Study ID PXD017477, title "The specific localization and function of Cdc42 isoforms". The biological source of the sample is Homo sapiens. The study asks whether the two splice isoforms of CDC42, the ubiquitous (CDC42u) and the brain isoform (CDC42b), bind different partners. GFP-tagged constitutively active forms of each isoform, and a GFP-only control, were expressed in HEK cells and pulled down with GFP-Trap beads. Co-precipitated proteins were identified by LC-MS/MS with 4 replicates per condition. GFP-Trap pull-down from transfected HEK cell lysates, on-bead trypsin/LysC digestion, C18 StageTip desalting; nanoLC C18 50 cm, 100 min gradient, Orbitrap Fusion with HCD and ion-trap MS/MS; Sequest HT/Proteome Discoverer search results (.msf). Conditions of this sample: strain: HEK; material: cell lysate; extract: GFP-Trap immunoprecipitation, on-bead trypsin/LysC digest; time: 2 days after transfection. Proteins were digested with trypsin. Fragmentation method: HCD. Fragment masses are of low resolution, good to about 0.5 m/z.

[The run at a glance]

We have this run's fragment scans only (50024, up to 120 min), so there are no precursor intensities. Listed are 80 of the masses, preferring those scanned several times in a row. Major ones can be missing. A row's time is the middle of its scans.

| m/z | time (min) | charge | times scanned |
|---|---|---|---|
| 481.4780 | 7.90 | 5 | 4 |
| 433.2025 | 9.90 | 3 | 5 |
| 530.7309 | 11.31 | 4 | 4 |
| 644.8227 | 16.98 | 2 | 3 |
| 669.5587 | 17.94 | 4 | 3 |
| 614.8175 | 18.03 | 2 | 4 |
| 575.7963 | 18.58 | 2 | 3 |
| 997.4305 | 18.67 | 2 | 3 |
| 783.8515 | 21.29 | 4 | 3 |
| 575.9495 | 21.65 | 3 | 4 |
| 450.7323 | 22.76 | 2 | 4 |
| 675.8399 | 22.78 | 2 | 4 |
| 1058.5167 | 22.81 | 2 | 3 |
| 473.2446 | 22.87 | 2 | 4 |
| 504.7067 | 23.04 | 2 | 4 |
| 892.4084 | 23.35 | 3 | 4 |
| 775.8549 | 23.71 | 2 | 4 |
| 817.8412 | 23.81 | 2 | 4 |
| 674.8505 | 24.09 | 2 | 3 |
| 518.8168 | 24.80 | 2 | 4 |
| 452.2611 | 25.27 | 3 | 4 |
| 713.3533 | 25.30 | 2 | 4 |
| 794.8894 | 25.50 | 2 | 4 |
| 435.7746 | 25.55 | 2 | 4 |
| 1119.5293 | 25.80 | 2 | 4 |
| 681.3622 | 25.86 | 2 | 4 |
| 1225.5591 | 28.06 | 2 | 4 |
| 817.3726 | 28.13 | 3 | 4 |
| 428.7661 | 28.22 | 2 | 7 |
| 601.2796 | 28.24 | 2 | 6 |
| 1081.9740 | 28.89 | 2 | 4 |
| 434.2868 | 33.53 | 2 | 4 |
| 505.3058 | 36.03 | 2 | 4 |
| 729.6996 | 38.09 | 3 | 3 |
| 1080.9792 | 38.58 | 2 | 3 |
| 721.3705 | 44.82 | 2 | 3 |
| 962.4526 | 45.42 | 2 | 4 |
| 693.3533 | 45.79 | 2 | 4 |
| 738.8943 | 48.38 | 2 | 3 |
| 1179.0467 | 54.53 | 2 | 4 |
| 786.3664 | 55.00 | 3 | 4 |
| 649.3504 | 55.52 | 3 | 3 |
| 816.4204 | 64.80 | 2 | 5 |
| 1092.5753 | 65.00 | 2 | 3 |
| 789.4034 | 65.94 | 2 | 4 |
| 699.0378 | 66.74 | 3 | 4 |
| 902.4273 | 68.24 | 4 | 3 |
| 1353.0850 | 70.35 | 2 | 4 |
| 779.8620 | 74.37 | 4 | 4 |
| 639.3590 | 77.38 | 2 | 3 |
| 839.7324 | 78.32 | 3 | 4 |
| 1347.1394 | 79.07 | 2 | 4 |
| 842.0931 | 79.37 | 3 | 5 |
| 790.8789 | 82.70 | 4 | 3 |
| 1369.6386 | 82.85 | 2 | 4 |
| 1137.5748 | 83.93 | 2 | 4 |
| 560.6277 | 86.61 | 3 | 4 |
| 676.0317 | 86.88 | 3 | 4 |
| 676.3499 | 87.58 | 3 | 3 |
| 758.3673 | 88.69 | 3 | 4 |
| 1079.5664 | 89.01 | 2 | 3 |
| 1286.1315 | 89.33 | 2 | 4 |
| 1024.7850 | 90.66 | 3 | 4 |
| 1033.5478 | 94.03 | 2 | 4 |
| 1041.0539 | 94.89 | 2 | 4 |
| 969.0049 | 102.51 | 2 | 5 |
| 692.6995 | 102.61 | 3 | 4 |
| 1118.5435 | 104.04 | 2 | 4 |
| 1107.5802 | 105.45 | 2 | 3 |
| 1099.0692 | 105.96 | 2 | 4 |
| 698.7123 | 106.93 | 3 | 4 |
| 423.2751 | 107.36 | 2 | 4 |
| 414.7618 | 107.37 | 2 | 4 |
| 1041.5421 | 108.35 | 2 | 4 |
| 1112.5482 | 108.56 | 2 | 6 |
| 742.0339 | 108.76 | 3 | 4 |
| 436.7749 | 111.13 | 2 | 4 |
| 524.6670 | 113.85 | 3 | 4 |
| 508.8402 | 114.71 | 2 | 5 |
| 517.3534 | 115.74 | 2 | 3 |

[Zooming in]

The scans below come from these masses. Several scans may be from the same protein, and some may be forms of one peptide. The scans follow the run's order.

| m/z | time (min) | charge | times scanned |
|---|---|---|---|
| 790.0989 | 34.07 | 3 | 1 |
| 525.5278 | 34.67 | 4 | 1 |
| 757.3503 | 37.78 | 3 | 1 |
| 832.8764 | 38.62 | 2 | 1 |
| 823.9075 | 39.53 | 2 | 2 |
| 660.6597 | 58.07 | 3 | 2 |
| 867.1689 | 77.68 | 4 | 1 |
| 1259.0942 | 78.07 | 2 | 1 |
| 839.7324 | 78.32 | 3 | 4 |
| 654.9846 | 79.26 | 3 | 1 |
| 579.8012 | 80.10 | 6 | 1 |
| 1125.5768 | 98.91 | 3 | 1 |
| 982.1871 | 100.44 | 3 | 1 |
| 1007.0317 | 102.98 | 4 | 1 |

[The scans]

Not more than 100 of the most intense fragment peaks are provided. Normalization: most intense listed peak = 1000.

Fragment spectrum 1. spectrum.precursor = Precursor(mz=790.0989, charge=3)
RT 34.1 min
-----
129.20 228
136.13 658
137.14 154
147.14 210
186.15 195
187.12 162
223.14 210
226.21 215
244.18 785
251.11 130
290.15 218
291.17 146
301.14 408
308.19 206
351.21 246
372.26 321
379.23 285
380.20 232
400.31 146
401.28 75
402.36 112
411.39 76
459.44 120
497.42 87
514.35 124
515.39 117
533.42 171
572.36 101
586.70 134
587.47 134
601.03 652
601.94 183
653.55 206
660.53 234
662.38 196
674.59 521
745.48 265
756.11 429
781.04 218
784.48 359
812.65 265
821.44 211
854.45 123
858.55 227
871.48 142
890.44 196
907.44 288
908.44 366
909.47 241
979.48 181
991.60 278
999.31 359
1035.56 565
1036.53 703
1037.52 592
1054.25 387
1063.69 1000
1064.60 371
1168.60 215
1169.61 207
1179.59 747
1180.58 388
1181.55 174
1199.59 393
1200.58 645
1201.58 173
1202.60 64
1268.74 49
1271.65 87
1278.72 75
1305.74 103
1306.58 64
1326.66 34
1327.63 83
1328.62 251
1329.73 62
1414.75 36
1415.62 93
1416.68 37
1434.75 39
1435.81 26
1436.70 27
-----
Rank 1: LRAPPNATLEHFYLTSGKQPK - 0.99
Interpreted peaks: y1-H2O+ 129.20 | immonium Y 136.13 | y1+ 147.14 | y2-H2O+ 226.21 | y2+ 244.18 | y3+ 372.26 | b8++ 411.39 | b11++ 601.03 | y11++ 653.55 | b12++ 674.59 | y7+ 745.48 | b13++ 756.11 | p-H2O+++ 784.48 | b14++ 812.65 | b8+ 821.44 | b15-NH3++ or b15-H2O++ 854.45 | y8+ 858.55 | b18++ 999.31 | b19-H2O++ 1054.25 | y10+ 1168.60 | b11+ 1200.58 | b11+ isotope 1201.58 | y11+ 1305.74 | y11+ isotope 1306.58 | y12+ 1434.75 | y12+ isotope 1435.81

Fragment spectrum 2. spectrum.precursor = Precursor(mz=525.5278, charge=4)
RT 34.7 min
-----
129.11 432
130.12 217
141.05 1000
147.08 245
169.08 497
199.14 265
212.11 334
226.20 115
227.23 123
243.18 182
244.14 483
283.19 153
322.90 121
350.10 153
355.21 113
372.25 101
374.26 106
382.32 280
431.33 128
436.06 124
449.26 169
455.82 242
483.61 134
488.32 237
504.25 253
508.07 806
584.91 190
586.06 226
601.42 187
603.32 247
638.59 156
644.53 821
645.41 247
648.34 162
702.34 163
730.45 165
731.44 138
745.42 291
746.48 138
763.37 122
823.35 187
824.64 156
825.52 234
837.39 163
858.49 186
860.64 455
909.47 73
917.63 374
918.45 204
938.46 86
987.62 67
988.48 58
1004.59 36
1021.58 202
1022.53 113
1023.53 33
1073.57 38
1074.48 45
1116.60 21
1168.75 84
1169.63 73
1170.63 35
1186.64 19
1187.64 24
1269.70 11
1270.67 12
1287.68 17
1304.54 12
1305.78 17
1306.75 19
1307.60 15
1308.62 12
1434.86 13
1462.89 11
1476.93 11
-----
Against scan 1, this peptide measures about 269.19 Da lighter. Recurring here: that scan's y1+, y2+, y3+, y7+, y8+, y10+ and y11+.
Rank 1: APPNATLEHFYLTSGKQPK - 0.99
Interpreted peaks: y1-H2O+ 129.11 | a2+ 141.05 | y1+ 147.08 | b2+ 169.08 | y2-H2O+ or b5++ 226.20 | y2-NH3+ 227.23 | y2+ 244.14 | y6++ 322.90 | y3-NH3+ 355.21 | y3+ 372.25 | y11+++ 436.06 | y10++ 584.91 | b7-NH3+ 648.34 | y7+ 745.42 | y7+ isotope 746.48 | b14-NH3++ or b14-H2O++ 763.37 | y8+ 858.49 | y15++ 860.64 | y16++ 917.63 | y9-NH3+ 1004.59 | y9+ 1021.58 | y9+ isotope 1022.53 | y10+ 1168.75 | y10+ isotope 1169.63 | y11+ 1305.78

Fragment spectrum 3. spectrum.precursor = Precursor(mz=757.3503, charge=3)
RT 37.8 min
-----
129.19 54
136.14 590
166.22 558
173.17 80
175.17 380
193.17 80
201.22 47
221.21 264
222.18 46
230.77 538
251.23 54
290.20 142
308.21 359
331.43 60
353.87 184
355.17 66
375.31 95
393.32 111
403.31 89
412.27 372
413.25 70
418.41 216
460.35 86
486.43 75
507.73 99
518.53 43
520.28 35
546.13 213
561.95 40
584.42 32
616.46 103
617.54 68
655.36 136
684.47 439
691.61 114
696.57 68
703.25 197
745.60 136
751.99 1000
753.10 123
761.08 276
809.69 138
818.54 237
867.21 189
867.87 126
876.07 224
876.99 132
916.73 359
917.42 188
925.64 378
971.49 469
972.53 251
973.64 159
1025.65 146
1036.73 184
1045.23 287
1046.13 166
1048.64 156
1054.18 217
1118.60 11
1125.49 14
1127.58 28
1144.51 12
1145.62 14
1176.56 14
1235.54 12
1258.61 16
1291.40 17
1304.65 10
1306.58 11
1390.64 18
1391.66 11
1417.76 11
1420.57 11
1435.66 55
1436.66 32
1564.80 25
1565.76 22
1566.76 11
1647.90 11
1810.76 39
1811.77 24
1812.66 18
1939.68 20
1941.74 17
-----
Rank 1: YGSIVDDERLSAEEMDERR - 0.99
Interpreted peaks: immonium Y 136.14 | y2++ 166.22 | y1+ 175.17 | a2+ 193.17 | b2+ 221.21 | y3++ 230.77 | b3-H2O+ 290.20 | b3+ 308.21 | y2+ 331.43 | y5++ 353.87 | y9+++ 375.31 | a4+ 393.32 | b4-H2O+ 403.31 | y6++ 418.41 | y3+ 460.35 | y12+++ 507.73 | b5+ 520.28 | y13+++ 546.13 | y9++ 561.95 | y14+++ 584.42 | y16+++ 655.36 | y17+++ 684.47 | y11++ 696.57 | y18+++ 703.25 | y12++ 761.08 | y13-H2O++ 809.69 | y13++ 818.54 | y14-H2O++ 867.21 | y14++ 876.07 | y15-H2O++ 916.73 | y15++ 925.64 | y17++ 1025.65 | y18-H2O++ 1045.23 | b18++ 1048.64 | y18++ 1054.18 | b13+ 1435.66 | b13+ isotope 1436.66 | b14+ 1564.80 | b14+ isotope 1565.76 | b16+ 1810.76 | b16+ isotope 1811.77

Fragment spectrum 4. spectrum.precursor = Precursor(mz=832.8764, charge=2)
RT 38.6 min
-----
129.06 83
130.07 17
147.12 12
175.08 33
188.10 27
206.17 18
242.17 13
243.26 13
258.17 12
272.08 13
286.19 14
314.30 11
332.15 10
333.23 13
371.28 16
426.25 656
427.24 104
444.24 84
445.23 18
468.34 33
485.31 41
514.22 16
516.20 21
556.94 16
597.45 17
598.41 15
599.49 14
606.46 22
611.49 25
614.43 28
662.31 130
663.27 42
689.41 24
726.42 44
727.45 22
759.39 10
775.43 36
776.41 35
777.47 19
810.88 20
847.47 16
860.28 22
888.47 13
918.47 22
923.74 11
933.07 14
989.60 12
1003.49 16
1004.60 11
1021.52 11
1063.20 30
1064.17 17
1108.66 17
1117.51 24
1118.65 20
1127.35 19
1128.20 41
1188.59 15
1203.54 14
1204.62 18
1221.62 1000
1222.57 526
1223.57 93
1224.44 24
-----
Rank 1: SSTSNANDIIPECADK - 0.90
Interpreted peaks: y1-H2O+ 129.06 | b2+ 175.08 | y6+ or b7+ 662.31 | y7+ 775.43 | y10+ 1117.51 | y10+ isotope 1118.65

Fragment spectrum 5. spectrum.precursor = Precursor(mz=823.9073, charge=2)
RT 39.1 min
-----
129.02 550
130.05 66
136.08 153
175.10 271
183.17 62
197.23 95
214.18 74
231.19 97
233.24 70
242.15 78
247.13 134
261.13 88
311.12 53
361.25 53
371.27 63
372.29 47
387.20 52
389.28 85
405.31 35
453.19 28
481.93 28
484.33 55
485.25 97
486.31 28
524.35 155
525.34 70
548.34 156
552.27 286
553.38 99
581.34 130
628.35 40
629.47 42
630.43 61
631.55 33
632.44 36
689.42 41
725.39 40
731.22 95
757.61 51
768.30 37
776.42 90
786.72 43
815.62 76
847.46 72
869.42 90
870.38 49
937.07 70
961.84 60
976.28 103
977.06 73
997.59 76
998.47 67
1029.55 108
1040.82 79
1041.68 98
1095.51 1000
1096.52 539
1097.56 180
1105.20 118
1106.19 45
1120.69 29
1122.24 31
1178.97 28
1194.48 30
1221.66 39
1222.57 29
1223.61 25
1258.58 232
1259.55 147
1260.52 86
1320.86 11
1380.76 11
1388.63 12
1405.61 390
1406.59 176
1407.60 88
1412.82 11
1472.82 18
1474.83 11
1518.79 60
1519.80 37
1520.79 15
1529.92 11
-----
Rank 1: KIFYPETTDVYDR - 0.99
Interpreted peaks: immonium Y 136.08 | y1+ 175.10 | a2+ 214.18 | b2+ 242.15 | a3+ 361.25 | b3-H2O+ 371.27 | b3+ 389.28 | y3+ 453.19 | a4+ 524.35 | y9++ or b9++ 548.34 | y4+ or b4+ 552.27 | b5-NH3+ 632.44 | y6+ 768.30 | y7+ 869.42 | y7+ isotope 870.38 | y9+ 1095.51 | y9+ isotope 1096.52 | b10+ 1194.48 | y10+ 1258.58 | y10+ isotope 1259.55 | y11-NH3+ 1388.63 | y11+ 1405.61 | y11+ isotope 1406.59 | b12+ 1472.82 | y12+ 1518.79 | y12+ isotope 1519.80

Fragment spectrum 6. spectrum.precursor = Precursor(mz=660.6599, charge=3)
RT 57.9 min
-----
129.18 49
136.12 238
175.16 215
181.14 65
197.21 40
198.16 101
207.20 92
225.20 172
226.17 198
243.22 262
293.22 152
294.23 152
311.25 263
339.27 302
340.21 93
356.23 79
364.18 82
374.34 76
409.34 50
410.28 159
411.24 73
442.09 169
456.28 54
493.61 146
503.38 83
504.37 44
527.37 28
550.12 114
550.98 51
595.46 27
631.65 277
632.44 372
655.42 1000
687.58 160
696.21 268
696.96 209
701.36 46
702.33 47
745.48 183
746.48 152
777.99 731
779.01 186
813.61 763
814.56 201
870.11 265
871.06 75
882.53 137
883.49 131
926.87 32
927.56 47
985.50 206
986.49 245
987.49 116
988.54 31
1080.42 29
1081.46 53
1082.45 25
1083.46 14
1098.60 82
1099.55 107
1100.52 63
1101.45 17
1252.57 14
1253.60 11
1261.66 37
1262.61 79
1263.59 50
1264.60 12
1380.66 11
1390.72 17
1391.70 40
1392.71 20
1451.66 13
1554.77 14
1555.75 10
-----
Rank 1: QNIAYEYLCHLEEAKR - 0.90
Interpreted peaks: immonium Y 136.12 | y1+ 175.16 | b2-H2O+ 225.20 | b2-NH3+ 226.17 | b2+ 243.22 | b3-NH3+ 339.27 | b3+ 356.23 | y3+ 374.34 | b4-H2O+ 409.34 | b4-NH3+ 410.28 | y7++ or b7++ 442.09 | y8++ 493.61 | y4+ 503.38 | y9++ or b9++ 550.12 | y10++ 631.65 | y5+ 632.44 | y11++ 696.21 | b6-H2O+ 701.36 | b6-NH3+ 702.33 | y6+ 745.48 | y7+ 882.53 | y8+ 985.50 | y9+ or b9+ 1098.60 | y10+ 1261.66 | y11+ 1390.72

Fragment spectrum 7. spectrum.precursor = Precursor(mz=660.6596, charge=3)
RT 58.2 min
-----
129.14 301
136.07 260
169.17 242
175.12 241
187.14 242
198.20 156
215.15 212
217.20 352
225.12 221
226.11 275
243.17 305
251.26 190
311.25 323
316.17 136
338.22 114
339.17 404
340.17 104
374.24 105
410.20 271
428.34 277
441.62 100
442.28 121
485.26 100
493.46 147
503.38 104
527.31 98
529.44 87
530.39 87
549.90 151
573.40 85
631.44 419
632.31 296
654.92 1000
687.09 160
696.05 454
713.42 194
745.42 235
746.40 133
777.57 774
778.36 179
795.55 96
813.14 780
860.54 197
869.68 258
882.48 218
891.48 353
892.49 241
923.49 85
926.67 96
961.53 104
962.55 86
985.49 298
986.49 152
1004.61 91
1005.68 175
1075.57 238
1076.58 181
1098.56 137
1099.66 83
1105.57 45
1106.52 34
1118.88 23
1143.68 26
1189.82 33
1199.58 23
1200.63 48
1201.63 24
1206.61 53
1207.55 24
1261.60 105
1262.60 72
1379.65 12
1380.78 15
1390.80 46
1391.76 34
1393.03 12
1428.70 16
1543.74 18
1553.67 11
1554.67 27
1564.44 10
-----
Same precursor as scan 6 and at about the same time. Recurring here: scan 6's y6+, y7+, y8+, y8++, y10+, y10++, y11+ and y11++.
Rank 1: QNIAYEYLCHLEEAKR - 0.90
Interpreted peaks: immonium Y 136.07 | y1+ 175.12 | a2+ 215.15 | b2-H2O+ 225.12 | b2-NH3+ 226.11 | b2+ 243.17 | b3-H2O+ 338.22 | b3-NH3+ 339.17 | y3+ 374.24 | b4-NH3+ 410.20 | y4-H2O+ 485.26 | y8++ 493.46 | y4+ 503.38 | y9++ or b9++ 549.90 | y10++ 631.44 | y5+ 632.31 | p-H2O+++ 654.92 | y11++ 696.05 | y6+ 745.42 | y6+ isotope 746.40 | y12++ 777.57 | y13++ 813.14 | y14-H2O++ 860.54 | y14++ 869.68 | y7+ 882.48 | y15++ 926.67 | y8+ 985.49 | y8+ isotope 986.49 | y9+ or b9+ 1098.56 | y10+ 1261.60 | y10+ isotope 1262.60 | y11+ 1390.80 | y11+ isotope 1391.76 | y12+ 1553.67

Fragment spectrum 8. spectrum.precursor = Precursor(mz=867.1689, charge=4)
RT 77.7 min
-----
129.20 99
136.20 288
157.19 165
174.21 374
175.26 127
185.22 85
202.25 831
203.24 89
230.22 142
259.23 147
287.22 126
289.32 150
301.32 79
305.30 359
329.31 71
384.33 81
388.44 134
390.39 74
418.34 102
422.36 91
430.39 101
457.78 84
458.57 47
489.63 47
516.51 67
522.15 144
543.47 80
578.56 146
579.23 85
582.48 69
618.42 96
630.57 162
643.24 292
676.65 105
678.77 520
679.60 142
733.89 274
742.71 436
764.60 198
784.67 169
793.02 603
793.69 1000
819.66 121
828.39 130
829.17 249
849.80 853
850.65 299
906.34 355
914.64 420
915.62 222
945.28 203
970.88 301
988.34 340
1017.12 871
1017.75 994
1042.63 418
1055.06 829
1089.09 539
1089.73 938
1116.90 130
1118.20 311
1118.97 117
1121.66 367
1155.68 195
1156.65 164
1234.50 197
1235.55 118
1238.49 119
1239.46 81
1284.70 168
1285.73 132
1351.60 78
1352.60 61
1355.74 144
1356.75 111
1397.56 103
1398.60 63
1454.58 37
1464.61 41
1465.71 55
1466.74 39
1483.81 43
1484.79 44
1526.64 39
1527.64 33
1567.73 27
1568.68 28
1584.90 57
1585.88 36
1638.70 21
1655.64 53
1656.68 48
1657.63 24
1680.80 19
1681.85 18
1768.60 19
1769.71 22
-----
Rank 1: NSCISEEERDAYEELLTQAEIQGNINKVNR - 0.90
Interpreted peaks: immonium Y 136.20 | y1-H2O+ 157.19 | a2+ 174.21 | b2-NH3+ 185.22 | b2+ 202.25 | b3-H2O+ 287.22 | y2+ 289.32 | b3+ 305.30 | y3+ 388.44 | a4+ 390.39 | b4+ 418.34 | y8++ 457.78 | y4+ 516.51 | y9++ 522.15 | y10++ 578.56 | b10++ 582.48 | y5+ 630.57 | y11++ 643.24 | y12++ 678.77 | y13++ 742.71 | y14++ 793.02 | b14++ 828.39 | y15++ 849.80 | y16++ 906.34 | y8+ 914.64 | y8+ isotope 915.62 | y24+++ 945.28 | y17++ 970.88 | y26+++ 1017.12 | y9+ 1042.63 | y28+++ 1089.09 | y19++ 1116.90 | y29+++ 1118.20 | y10+ 1155.68 | y10+ isotope 1156.65 | b11+ 1234.50 | b11+ isotope 1235.55 | y11+ 1284.70 | y11+ isotope 1285.73 | y12+ 1355.74 | y12+ isotope 1356.75 | b12+ 1397.56 | b12+ isotope 1398.60 | y13+ 1483.81 | y13+ isotope 1484.79 | b13+ 1526.64 | b13+ isotope 1527.64 | y14+ 1584.90 | y14+ isotope 1585.88 | b14-NH3+ 1638.70 | b14+ 1655.64 | b14+ isotope 1656.68

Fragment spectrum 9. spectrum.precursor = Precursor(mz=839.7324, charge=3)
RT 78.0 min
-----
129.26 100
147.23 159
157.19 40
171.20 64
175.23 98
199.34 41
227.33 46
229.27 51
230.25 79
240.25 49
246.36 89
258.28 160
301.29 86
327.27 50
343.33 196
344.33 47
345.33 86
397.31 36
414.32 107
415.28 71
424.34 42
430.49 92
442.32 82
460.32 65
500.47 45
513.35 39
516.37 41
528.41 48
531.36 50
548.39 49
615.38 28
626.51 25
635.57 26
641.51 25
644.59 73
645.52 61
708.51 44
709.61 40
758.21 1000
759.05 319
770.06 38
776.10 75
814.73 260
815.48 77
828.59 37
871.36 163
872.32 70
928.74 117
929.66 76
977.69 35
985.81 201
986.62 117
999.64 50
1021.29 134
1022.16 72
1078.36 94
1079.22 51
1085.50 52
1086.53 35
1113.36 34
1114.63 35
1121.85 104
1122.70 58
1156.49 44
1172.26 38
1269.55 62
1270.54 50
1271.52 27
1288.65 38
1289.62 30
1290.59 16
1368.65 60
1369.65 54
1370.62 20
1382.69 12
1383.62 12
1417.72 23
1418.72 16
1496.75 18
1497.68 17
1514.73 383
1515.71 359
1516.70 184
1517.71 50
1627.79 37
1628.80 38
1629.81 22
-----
Rank 1: SSTSNANDIIPECADKYYDALVK - 0.90
Interpreted peaks: y1-H2O+ 129.26 | y1+ 147.23 | b2-H2O+ 157.19 | b2+ 175.23 | y2-NH3+ 229.27 | y2+ 246.36 | b3-H2O+ 258.28 | b4-H2O+ 345.33 | y4+ 430.49 | b5-NH3+ 460.32 | y5-NH3+ 528.41 | b6-NH3+ 531.36 | b6+ 548.39 | b12++ 615.38 | y6+ 708.51 | y13++ 758.21 | y14++ 814.73 | y15++ or y7+ 871.36 | y16++ 928.74 | y17++ 985.81 | y8+ 999.64 | y18++ 1021.29 | y19++ 1078.36 | y9+ 1114.63 | y20++ 1121.85 | y21++ 1172.26 | y11+ 1288.65 | y11+ isotope 1289.62 | y12+ 1417.72 | y12+ isotope 1418.72 | y13+ 1514.73 | y13+ isotope 1515.71 | y14+ 1627.79

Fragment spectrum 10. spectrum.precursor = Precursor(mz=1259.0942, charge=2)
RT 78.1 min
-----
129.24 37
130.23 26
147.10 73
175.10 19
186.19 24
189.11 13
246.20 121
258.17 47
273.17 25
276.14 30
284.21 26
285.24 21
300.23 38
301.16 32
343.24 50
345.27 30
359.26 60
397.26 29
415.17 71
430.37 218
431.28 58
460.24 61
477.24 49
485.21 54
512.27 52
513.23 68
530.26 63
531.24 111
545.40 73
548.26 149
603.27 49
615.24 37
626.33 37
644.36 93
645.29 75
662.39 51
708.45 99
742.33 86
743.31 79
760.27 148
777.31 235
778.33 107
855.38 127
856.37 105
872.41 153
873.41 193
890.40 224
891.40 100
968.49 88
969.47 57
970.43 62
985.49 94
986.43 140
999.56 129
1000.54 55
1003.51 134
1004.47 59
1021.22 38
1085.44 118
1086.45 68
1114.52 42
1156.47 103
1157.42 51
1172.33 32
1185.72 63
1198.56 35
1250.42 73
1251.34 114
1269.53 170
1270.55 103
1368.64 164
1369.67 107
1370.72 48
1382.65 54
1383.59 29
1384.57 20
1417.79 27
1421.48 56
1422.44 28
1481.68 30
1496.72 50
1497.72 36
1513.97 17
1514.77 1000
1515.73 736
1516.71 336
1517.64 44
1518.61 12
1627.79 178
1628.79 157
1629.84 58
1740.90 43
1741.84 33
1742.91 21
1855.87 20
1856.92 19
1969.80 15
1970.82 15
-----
The same neutral mass as scan 9, at another charge and at about the same time. Recurring here: that scan's y6+, y8+, y9+, y12+, y13+, y14+, y18++ and y21++.
Rank 1: SSTSNANDIIPECADKYYDALVK - 0.90
Interpreted peaks: b2+ 175.10 | y2+ 246.20 | b3-H2O+ 258.17 | b3+ 276.14 | b4-H2O+ 345.27 | y3+ 359.26 | y4+ 430.37 | y4+ isotope 431.28 | b5-NH3+ 460.24 | b5+ 477.24 | b6-H2O+ 530.26 | b6-NH3+ 531.24 | y5+ 545.40 | b6+ 548.26 | b7-H2O+ 644.36 | b7+ 662.39 | y6+ 708.45 | b8-NH3+ 760.27 | b8+ 777.31 | b8+ isotope 778.33 | b9-H2O+ 872.41 | b9-NH3+ 873.41 | b9+ 890.40 | b9+ isotope 891.40 | b10-H2O+ 985.49 | b10-NH3+ 986.43 | y8+ 999.56 | y8+ isotope 1000.54 | b10+ 1003.51 | b10+ isotope 1004.47 | y18++ 1021.22 | y9+ 1114.52 | y21++ 1172.33 | y10+ 1185.72 | y12+ 1417.79 | y13-H2O+ 1496.72 | y13+ 1514.77 | y13+ isotope 1515.73 | b15+ 1518.61 | y14+ 1627.79 | y14+ isotope 1628.79 | y15+ 1740.90 | y15+ isotope 1741.84 | y16+ 1855.87 | y16+ isotope 1856.92

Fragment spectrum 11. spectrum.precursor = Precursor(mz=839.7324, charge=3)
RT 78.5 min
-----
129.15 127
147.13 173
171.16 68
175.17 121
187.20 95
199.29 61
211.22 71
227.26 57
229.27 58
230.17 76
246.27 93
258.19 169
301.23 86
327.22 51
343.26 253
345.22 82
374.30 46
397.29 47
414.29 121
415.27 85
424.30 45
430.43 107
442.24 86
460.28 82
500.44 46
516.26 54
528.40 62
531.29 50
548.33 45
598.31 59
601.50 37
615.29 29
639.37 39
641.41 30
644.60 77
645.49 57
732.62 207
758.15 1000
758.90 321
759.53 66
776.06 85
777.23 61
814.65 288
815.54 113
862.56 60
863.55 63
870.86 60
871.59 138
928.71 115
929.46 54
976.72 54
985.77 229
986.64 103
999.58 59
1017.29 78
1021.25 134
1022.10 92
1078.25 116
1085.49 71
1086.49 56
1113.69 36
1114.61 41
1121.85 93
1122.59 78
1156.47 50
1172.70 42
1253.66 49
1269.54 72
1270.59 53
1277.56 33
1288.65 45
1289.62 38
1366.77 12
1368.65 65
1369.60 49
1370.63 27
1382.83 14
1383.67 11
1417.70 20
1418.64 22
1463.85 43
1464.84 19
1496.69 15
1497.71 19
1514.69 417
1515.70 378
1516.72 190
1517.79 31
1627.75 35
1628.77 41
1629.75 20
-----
The same precursor as scan 9. Shared peaks include scan 9's y13++, y14+, y14++, y16++, y17++, y18++, y19++ and y20++.
Rank 1: SSTSNANDIIPECADKYYDALVK - 0.90
Interpreted peaks: y1-H2O+ 129.15 | y1+ or a2+ 147.13 | b2+ 175.17 | y2-NH3+ 229.27 | y2+ 246.27 | b3-H2O+ 258.19 | b4-H2O+ 345.22 | y4+ 430.43 | b5-NH3+ 460.28 | y5-NH3+ 528.40 | b6-NH3+ 531.29 | b6+ 548.33 | b12++ 615.29 | y13++ 758.15 | y14++ 814.65 | y7+ 871.59 | y16++ 928.71 | y17++ 985.77 | y8+ 999.58 | y18++ 1021.25 | y19++ 1078.25 | y9+ 1114.61 | y20++ 1121.85 | y11+ 1288.65 | y11+ isotope 1289.62 | y12+ 1417.70 | y13+ 1514.69 | y13+ isotope 1515.70 | y14+ 1627.75 | b16-H2O+ 1628.77 | b16-H2O+ isotope 1629.75

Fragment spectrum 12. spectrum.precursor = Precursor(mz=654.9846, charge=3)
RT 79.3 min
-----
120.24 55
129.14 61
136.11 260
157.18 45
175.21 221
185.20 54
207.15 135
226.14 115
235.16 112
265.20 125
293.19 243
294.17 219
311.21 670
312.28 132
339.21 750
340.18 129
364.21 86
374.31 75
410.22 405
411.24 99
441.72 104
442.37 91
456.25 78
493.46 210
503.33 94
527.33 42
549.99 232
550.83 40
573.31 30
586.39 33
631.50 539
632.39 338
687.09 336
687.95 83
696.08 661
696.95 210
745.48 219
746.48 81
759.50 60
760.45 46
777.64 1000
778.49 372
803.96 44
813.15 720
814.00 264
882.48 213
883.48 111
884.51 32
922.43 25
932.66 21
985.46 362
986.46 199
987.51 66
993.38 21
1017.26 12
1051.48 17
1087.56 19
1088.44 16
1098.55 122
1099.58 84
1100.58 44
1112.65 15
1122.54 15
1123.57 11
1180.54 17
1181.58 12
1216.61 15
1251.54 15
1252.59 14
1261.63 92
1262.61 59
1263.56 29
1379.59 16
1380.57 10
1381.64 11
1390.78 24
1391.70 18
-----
Relative to scan 7, the neutral mass is about 17.02 Da lighter. Shared peaks include scan 7's y8+, y8++, y10+, y10++, y11+, y11++, y12++ and y13++. Shifted by that mass: scan 7's b2+ to 226.14.
Rank 1: [-17.0265]-QNIAYEYLCHLEEAKR - 0.90
Interpreted peaks: immonium Y 136.11 | y1-H2O+ 157.18 | y1+ 175.21 | b2+ 226.14 | a3+ 311.21 | b3+ 339.21 | y3+ 374.31 | b4+ 410.22 | b4+ isotope 411.24 | y7++ 441.72 | y8++ 493.46 | y4+ 503.33 | y9++ 549.99 | b5+ 573.31 | y10++ 631.50 | y5+ 632.39 | y11-H2O++ 687.09 | y11++ 696.08 | y6+ 745.48 | y6+ isotope 746.48 | y12++ 777.64 | y13-H2O++ 803.96 | y13++ 813.15 | y7+ 882.48 | y7+ isotope 883.48 | y8+ 985.46 | y8+ isotope 986.46 | y9+ 1098.55 | y9+ isotope 1099.58 | y10+ 1261.63 | y10+ isotope 1262.61 | y11+ 1390.78 | y11+ isotope 1391.70

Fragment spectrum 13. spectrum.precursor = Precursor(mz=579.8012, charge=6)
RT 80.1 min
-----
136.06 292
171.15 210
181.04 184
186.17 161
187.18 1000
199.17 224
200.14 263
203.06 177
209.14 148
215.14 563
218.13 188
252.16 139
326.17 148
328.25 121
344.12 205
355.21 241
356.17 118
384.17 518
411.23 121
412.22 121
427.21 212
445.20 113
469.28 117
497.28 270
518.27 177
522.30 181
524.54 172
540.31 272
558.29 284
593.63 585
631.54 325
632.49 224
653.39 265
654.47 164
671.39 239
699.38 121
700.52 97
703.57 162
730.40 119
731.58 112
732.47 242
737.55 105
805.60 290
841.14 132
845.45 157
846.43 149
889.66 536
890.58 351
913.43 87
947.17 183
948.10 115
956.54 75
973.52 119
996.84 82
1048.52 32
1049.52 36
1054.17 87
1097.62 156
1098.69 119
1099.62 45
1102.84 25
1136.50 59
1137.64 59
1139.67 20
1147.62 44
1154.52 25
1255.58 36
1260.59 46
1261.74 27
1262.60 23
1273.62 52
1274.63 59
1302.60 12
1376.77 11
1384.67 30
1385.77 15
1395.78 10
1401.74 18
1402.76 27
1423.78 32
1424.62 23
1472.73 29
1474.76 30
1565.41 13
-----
Rank 1: TLETLLLPTANISDVDPAHAQHYQDVLYHAK - 0.99
Interpreted peaks: immonium Y 136.06 | a2+ 187.18 | y2-H2O+ 200.14 | b2+ 215.14 | y2+ 218.13 | b3-H2O+ 326.17 | b3+ 344.12 | y3+ 355.21 | b4-H2O+ 427.21 | b4+ 445.20 | y4+ 518.27 | b5-H2O+ 540.31 | b5+ 558.29 | y15+++ 593.63 | y5+ or y16+++ 631.54 | b6-H2O+ 653.39 | b6+ 671.39 | y6+ 730.40 | y13++ 805.60 | y14++ 841.14 | y7+ 845.45 | y15++ 889.66 | y16++ 947.17 | y8-NH3+ 956.54 | y8+ 973.52 | y17++ 996.84 | y18++ 1054.17 | y19++ 1097.62 | y9+ 1136.50 | y20++ 1154.52 | y10-H2O+ 1255.58 | y10+ 1273.62 | y11-NH3+ 1384.67 | y11-NH3+ isotope 1385.77 | y11+ 1401.74 | y12+ 1472.73

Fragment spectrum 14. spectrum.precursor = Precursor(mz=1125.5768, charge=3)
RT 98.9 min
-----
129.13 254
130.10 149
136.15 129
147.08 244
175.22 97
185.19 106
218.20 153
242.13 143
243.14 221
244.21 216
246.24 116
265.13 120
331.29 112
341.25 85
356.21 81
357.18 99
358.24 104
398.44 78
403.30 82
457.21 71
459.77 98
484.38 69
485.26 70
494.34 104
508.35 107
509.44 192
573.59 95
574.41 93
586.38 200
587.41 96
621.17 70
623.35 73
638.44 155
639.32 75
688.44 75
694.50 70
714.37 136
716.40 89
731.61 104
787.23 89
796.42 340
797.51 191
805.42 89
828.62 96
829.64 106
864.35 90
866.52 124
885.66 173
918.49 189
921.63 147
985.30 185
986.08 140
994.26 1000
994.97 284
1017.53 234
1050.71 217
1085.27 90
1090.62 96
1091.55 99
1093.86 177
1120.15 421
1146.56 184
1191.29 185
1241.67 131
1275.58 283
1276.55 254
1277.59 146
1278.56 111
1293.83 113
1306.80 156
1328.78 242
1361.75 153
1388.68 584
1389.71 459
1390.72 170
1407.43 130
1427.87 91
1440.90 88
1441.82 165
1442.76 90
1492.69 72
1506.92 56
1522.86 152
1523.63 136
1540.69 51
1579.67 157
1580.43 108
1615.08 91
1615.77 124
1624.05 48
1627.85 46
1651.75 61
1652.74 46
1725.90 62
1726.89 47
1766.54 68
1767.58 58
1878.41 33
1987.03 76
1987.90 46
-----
Rank 1: RWMEVCLVEELPPTTELEEGLRNGVYLAK - 0.90
Interpreted peaks: a1+ or y1-H2O+ 129.13 | immonium Y 136.15 | y1+ 147.08 | y2+ 218.20 | y3+ 331.29 | b6++ 403.30 | b3-NH3+ 457.21 | b7++ 459.77 | y4+ 494.34 | b8++ 509.44 | b10++ 638.44 | y13++ 731.61 | y14++ 796.42 | b6+ 805.42 | b7+ 918.49 | y18++ 994.26 | b8+ 1017.53 | y19++ 1050.71 | y10+ 1090.62 | b9+ 1146.56 | b10+ 1275.58 | b10+ isotope 1276.55 | b11+ 1388.68 | b11+ isotope 1389.71 | b26++ 1522.86 | b27++ 1579.67 | b28++ 1615.08 | y18+ 1987.03 | y18+ isotope 1987.90

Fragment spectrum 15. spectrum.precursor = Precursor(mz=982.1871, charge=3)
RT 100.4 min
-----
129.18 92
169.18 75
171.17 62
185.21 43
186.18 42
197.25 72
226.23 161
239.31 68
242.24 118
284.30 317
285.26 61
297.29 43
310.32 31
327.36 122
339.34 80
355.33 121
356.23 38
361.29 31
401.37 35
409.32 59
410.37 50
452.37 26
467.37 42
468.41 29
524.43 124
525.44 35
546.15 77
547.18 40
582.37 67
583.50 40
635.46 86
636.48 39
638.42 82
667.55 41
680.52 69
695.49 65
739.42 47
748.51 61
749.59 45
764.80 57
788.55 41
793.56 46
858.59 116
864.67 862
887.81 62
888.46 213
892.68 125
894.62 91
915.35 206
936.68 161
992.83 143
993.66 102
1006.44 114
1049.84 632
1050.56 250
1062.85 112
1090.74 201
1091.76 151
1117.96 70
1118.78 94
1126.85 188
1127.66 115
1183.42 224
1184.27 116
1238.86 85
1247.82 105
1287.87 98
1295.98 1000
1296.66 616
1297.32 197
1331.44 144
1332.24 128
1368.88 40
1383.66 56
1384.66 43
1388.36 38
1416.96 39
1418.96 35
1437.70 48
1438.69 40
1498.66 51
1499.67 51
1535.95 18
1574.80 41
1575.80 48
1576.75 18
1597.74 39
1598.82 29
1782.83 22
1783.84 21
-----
Rank 1: LGIAPQIQDLLGKVDFTEEEISNMRK - 0.99
Interpreted peaks: y1-H2O+ 129.18 | b2+ 171.17 | b3+ 284.30 | a4+ 327.36 | b4+ 355.33 | b4+ isotope 356.23 | b5+ 452.37 | y5+ 635.46 | y5+ isotope 636.48 | y6+ 748.51 | a8+ 793.56 | b9+ 936.68 | y8+ 1006.44 | b10+ 1049.84 | y18++ 1062.85 | y19++ 1126.85 | y20++ 1183.42 | y22++ 1295.98 | y23++ 1331.44 | y11+ 1383.66 | y11+ isotope 1384.66 | y12+ 1498.66 | y12+ isotope 1499.67 | y13+ 1597.74 | y13+ isotope 1598.82 | y15+ 1782.83 | y15+ isotope 1783.84

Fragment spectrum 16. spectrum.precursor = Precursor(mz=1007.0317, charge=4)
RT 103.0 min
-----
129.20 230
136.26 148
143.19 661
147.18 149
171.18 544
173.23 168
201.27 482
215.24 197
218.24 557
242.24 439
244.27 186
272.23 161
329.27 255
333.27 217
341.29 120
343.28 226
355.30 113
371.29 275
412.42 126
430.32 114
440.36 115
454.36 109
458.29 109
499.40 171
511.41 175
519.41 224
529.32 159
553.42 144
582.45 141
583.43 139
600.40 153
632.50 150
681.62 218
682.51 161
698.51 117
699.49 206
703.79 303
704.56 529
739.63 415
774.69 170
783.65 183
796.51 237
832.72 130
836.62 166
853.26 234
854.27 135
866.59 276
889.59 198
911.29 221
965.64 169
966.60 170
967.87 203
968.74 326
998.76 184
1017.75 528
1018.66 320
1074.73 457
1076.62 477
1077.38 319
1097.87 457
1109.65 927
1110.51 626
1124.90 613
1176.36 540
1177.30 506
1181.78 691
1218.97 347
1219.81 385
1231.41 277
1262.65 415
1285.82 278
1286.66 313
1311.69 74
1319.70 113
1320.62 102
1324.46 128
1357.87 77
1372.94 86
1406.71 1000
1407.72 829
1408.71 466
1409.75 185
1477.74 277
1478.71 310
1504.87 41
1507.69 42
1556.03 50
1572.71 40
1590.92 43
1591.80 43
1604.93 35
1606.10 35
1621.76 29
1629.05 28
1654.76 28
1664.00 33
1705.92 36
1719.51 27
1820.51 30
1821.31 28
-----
Rank 1: GIAEQTVVTLRNPNAVLTLVDDNLAPEYQ[+0.9840]KELWDAK - 0.90
Interpreted peaks: y1-H2O+ 129.20 | immonium Y 136.26 | a2+ 143.19 | y1+ 147.18 | b2+ 171.18 | y2+ 218.24 | b3+ 242.24 | y3+ 333.27 | a4+ 343.28 | b4+ 371.29 | b5+ 499.40 | y4+ 519.41 | b6+ 600.40 | y5+ 632.50 | b7+ 699.49 | y11++ 704.56 | y13++ 796.51 | b16++ 832.72 | y7+ 889.59 | y15++ 911.29 | y16++ 968.74 | y18++ 1074.73 | y28+++ 1076.62 | y29+++ 1109.65 | y19++ 1124.90 | y31+++ 1176.36 | y20++ or y9+ 1181.78 | y21++ 1231.41 | y34+++ 1285.82 | y11+ 1407.72 | y11+ isotope 1408.71 | y12+ 1478.71 | y26++ 1507.69 | b16+ 1664.00 | y14+ 1705.92

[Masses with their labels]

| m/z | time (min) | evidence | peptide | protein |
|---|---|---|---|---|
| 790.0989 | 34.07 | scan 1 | LRAPPNATLEHFYLTSGKQPK | CERS2 |
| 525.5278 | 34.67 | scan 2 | APPNATLEHFYLTSGKQPK | CERS2 |
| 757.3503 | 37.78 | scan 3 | YGSIVDDERLSAEEMDERR | IQGAP2 |
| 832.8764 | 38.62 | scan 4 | SSTSNANDIIPECADK | IQGAP2 |
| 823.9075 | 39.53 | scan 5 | KIFYPETTDVYDR | IQGAP2 |
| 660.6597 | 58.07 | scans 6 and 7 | QNIAYEYLCHLEEAKR | IQGAP2 |
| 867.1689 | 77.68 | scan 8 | NSCISEEERDAYEELLTQAEIQGNINKVNR | IQGAP2 |
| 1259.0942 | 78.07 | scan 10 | SSTSNANDIIPECADKYYDALVK | IQGAP2 |
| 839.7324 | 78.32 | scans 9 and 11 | SSTSNANDIIPECADKYYDALVK | IQGAP2 |
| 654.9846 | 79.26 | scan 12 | [-17.0265]-QNIAYEYLCHLEEAKR | IQGAP2 |
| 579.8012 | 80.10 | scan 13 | TLETLLLPTANISDVDPAHAQHYQDVLYHAK | IQGAP2 |
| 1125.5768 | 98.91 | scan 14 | RWMEVCLVEELPPTTELEEGLRNGVYLAK | IQGAP2 |
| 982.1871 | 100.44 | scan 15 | LGIAPQIQDLLGKVDFTEEEISNMRK | IQGAP2 |
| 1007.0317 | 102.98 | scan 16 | GIAEQTVVTLRNPNAVLTLVDDNLAPEYQ[+0.9840]KELWDAK | IQGAP2 |

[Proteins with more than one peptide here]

- Scans 1 and 2: 2 peptides of Ceramide synthase 2 (CERS2, Q96G23). These scans cover residues 76-96 of its 380 residues.
- Scans 3, 4, 5, 6, 7, 8, 9, 10, 11, 12, 13, 14, 15 and 16: 10 peptides of Ras GTPase-activating-like protein IQGAP2 (IQGAP2, Q13576). These scans cover residues 14-32, 34-77, 127-139, 159-184, 228-263, 274-303, 472-502 and 563-585 of its 1575 residues.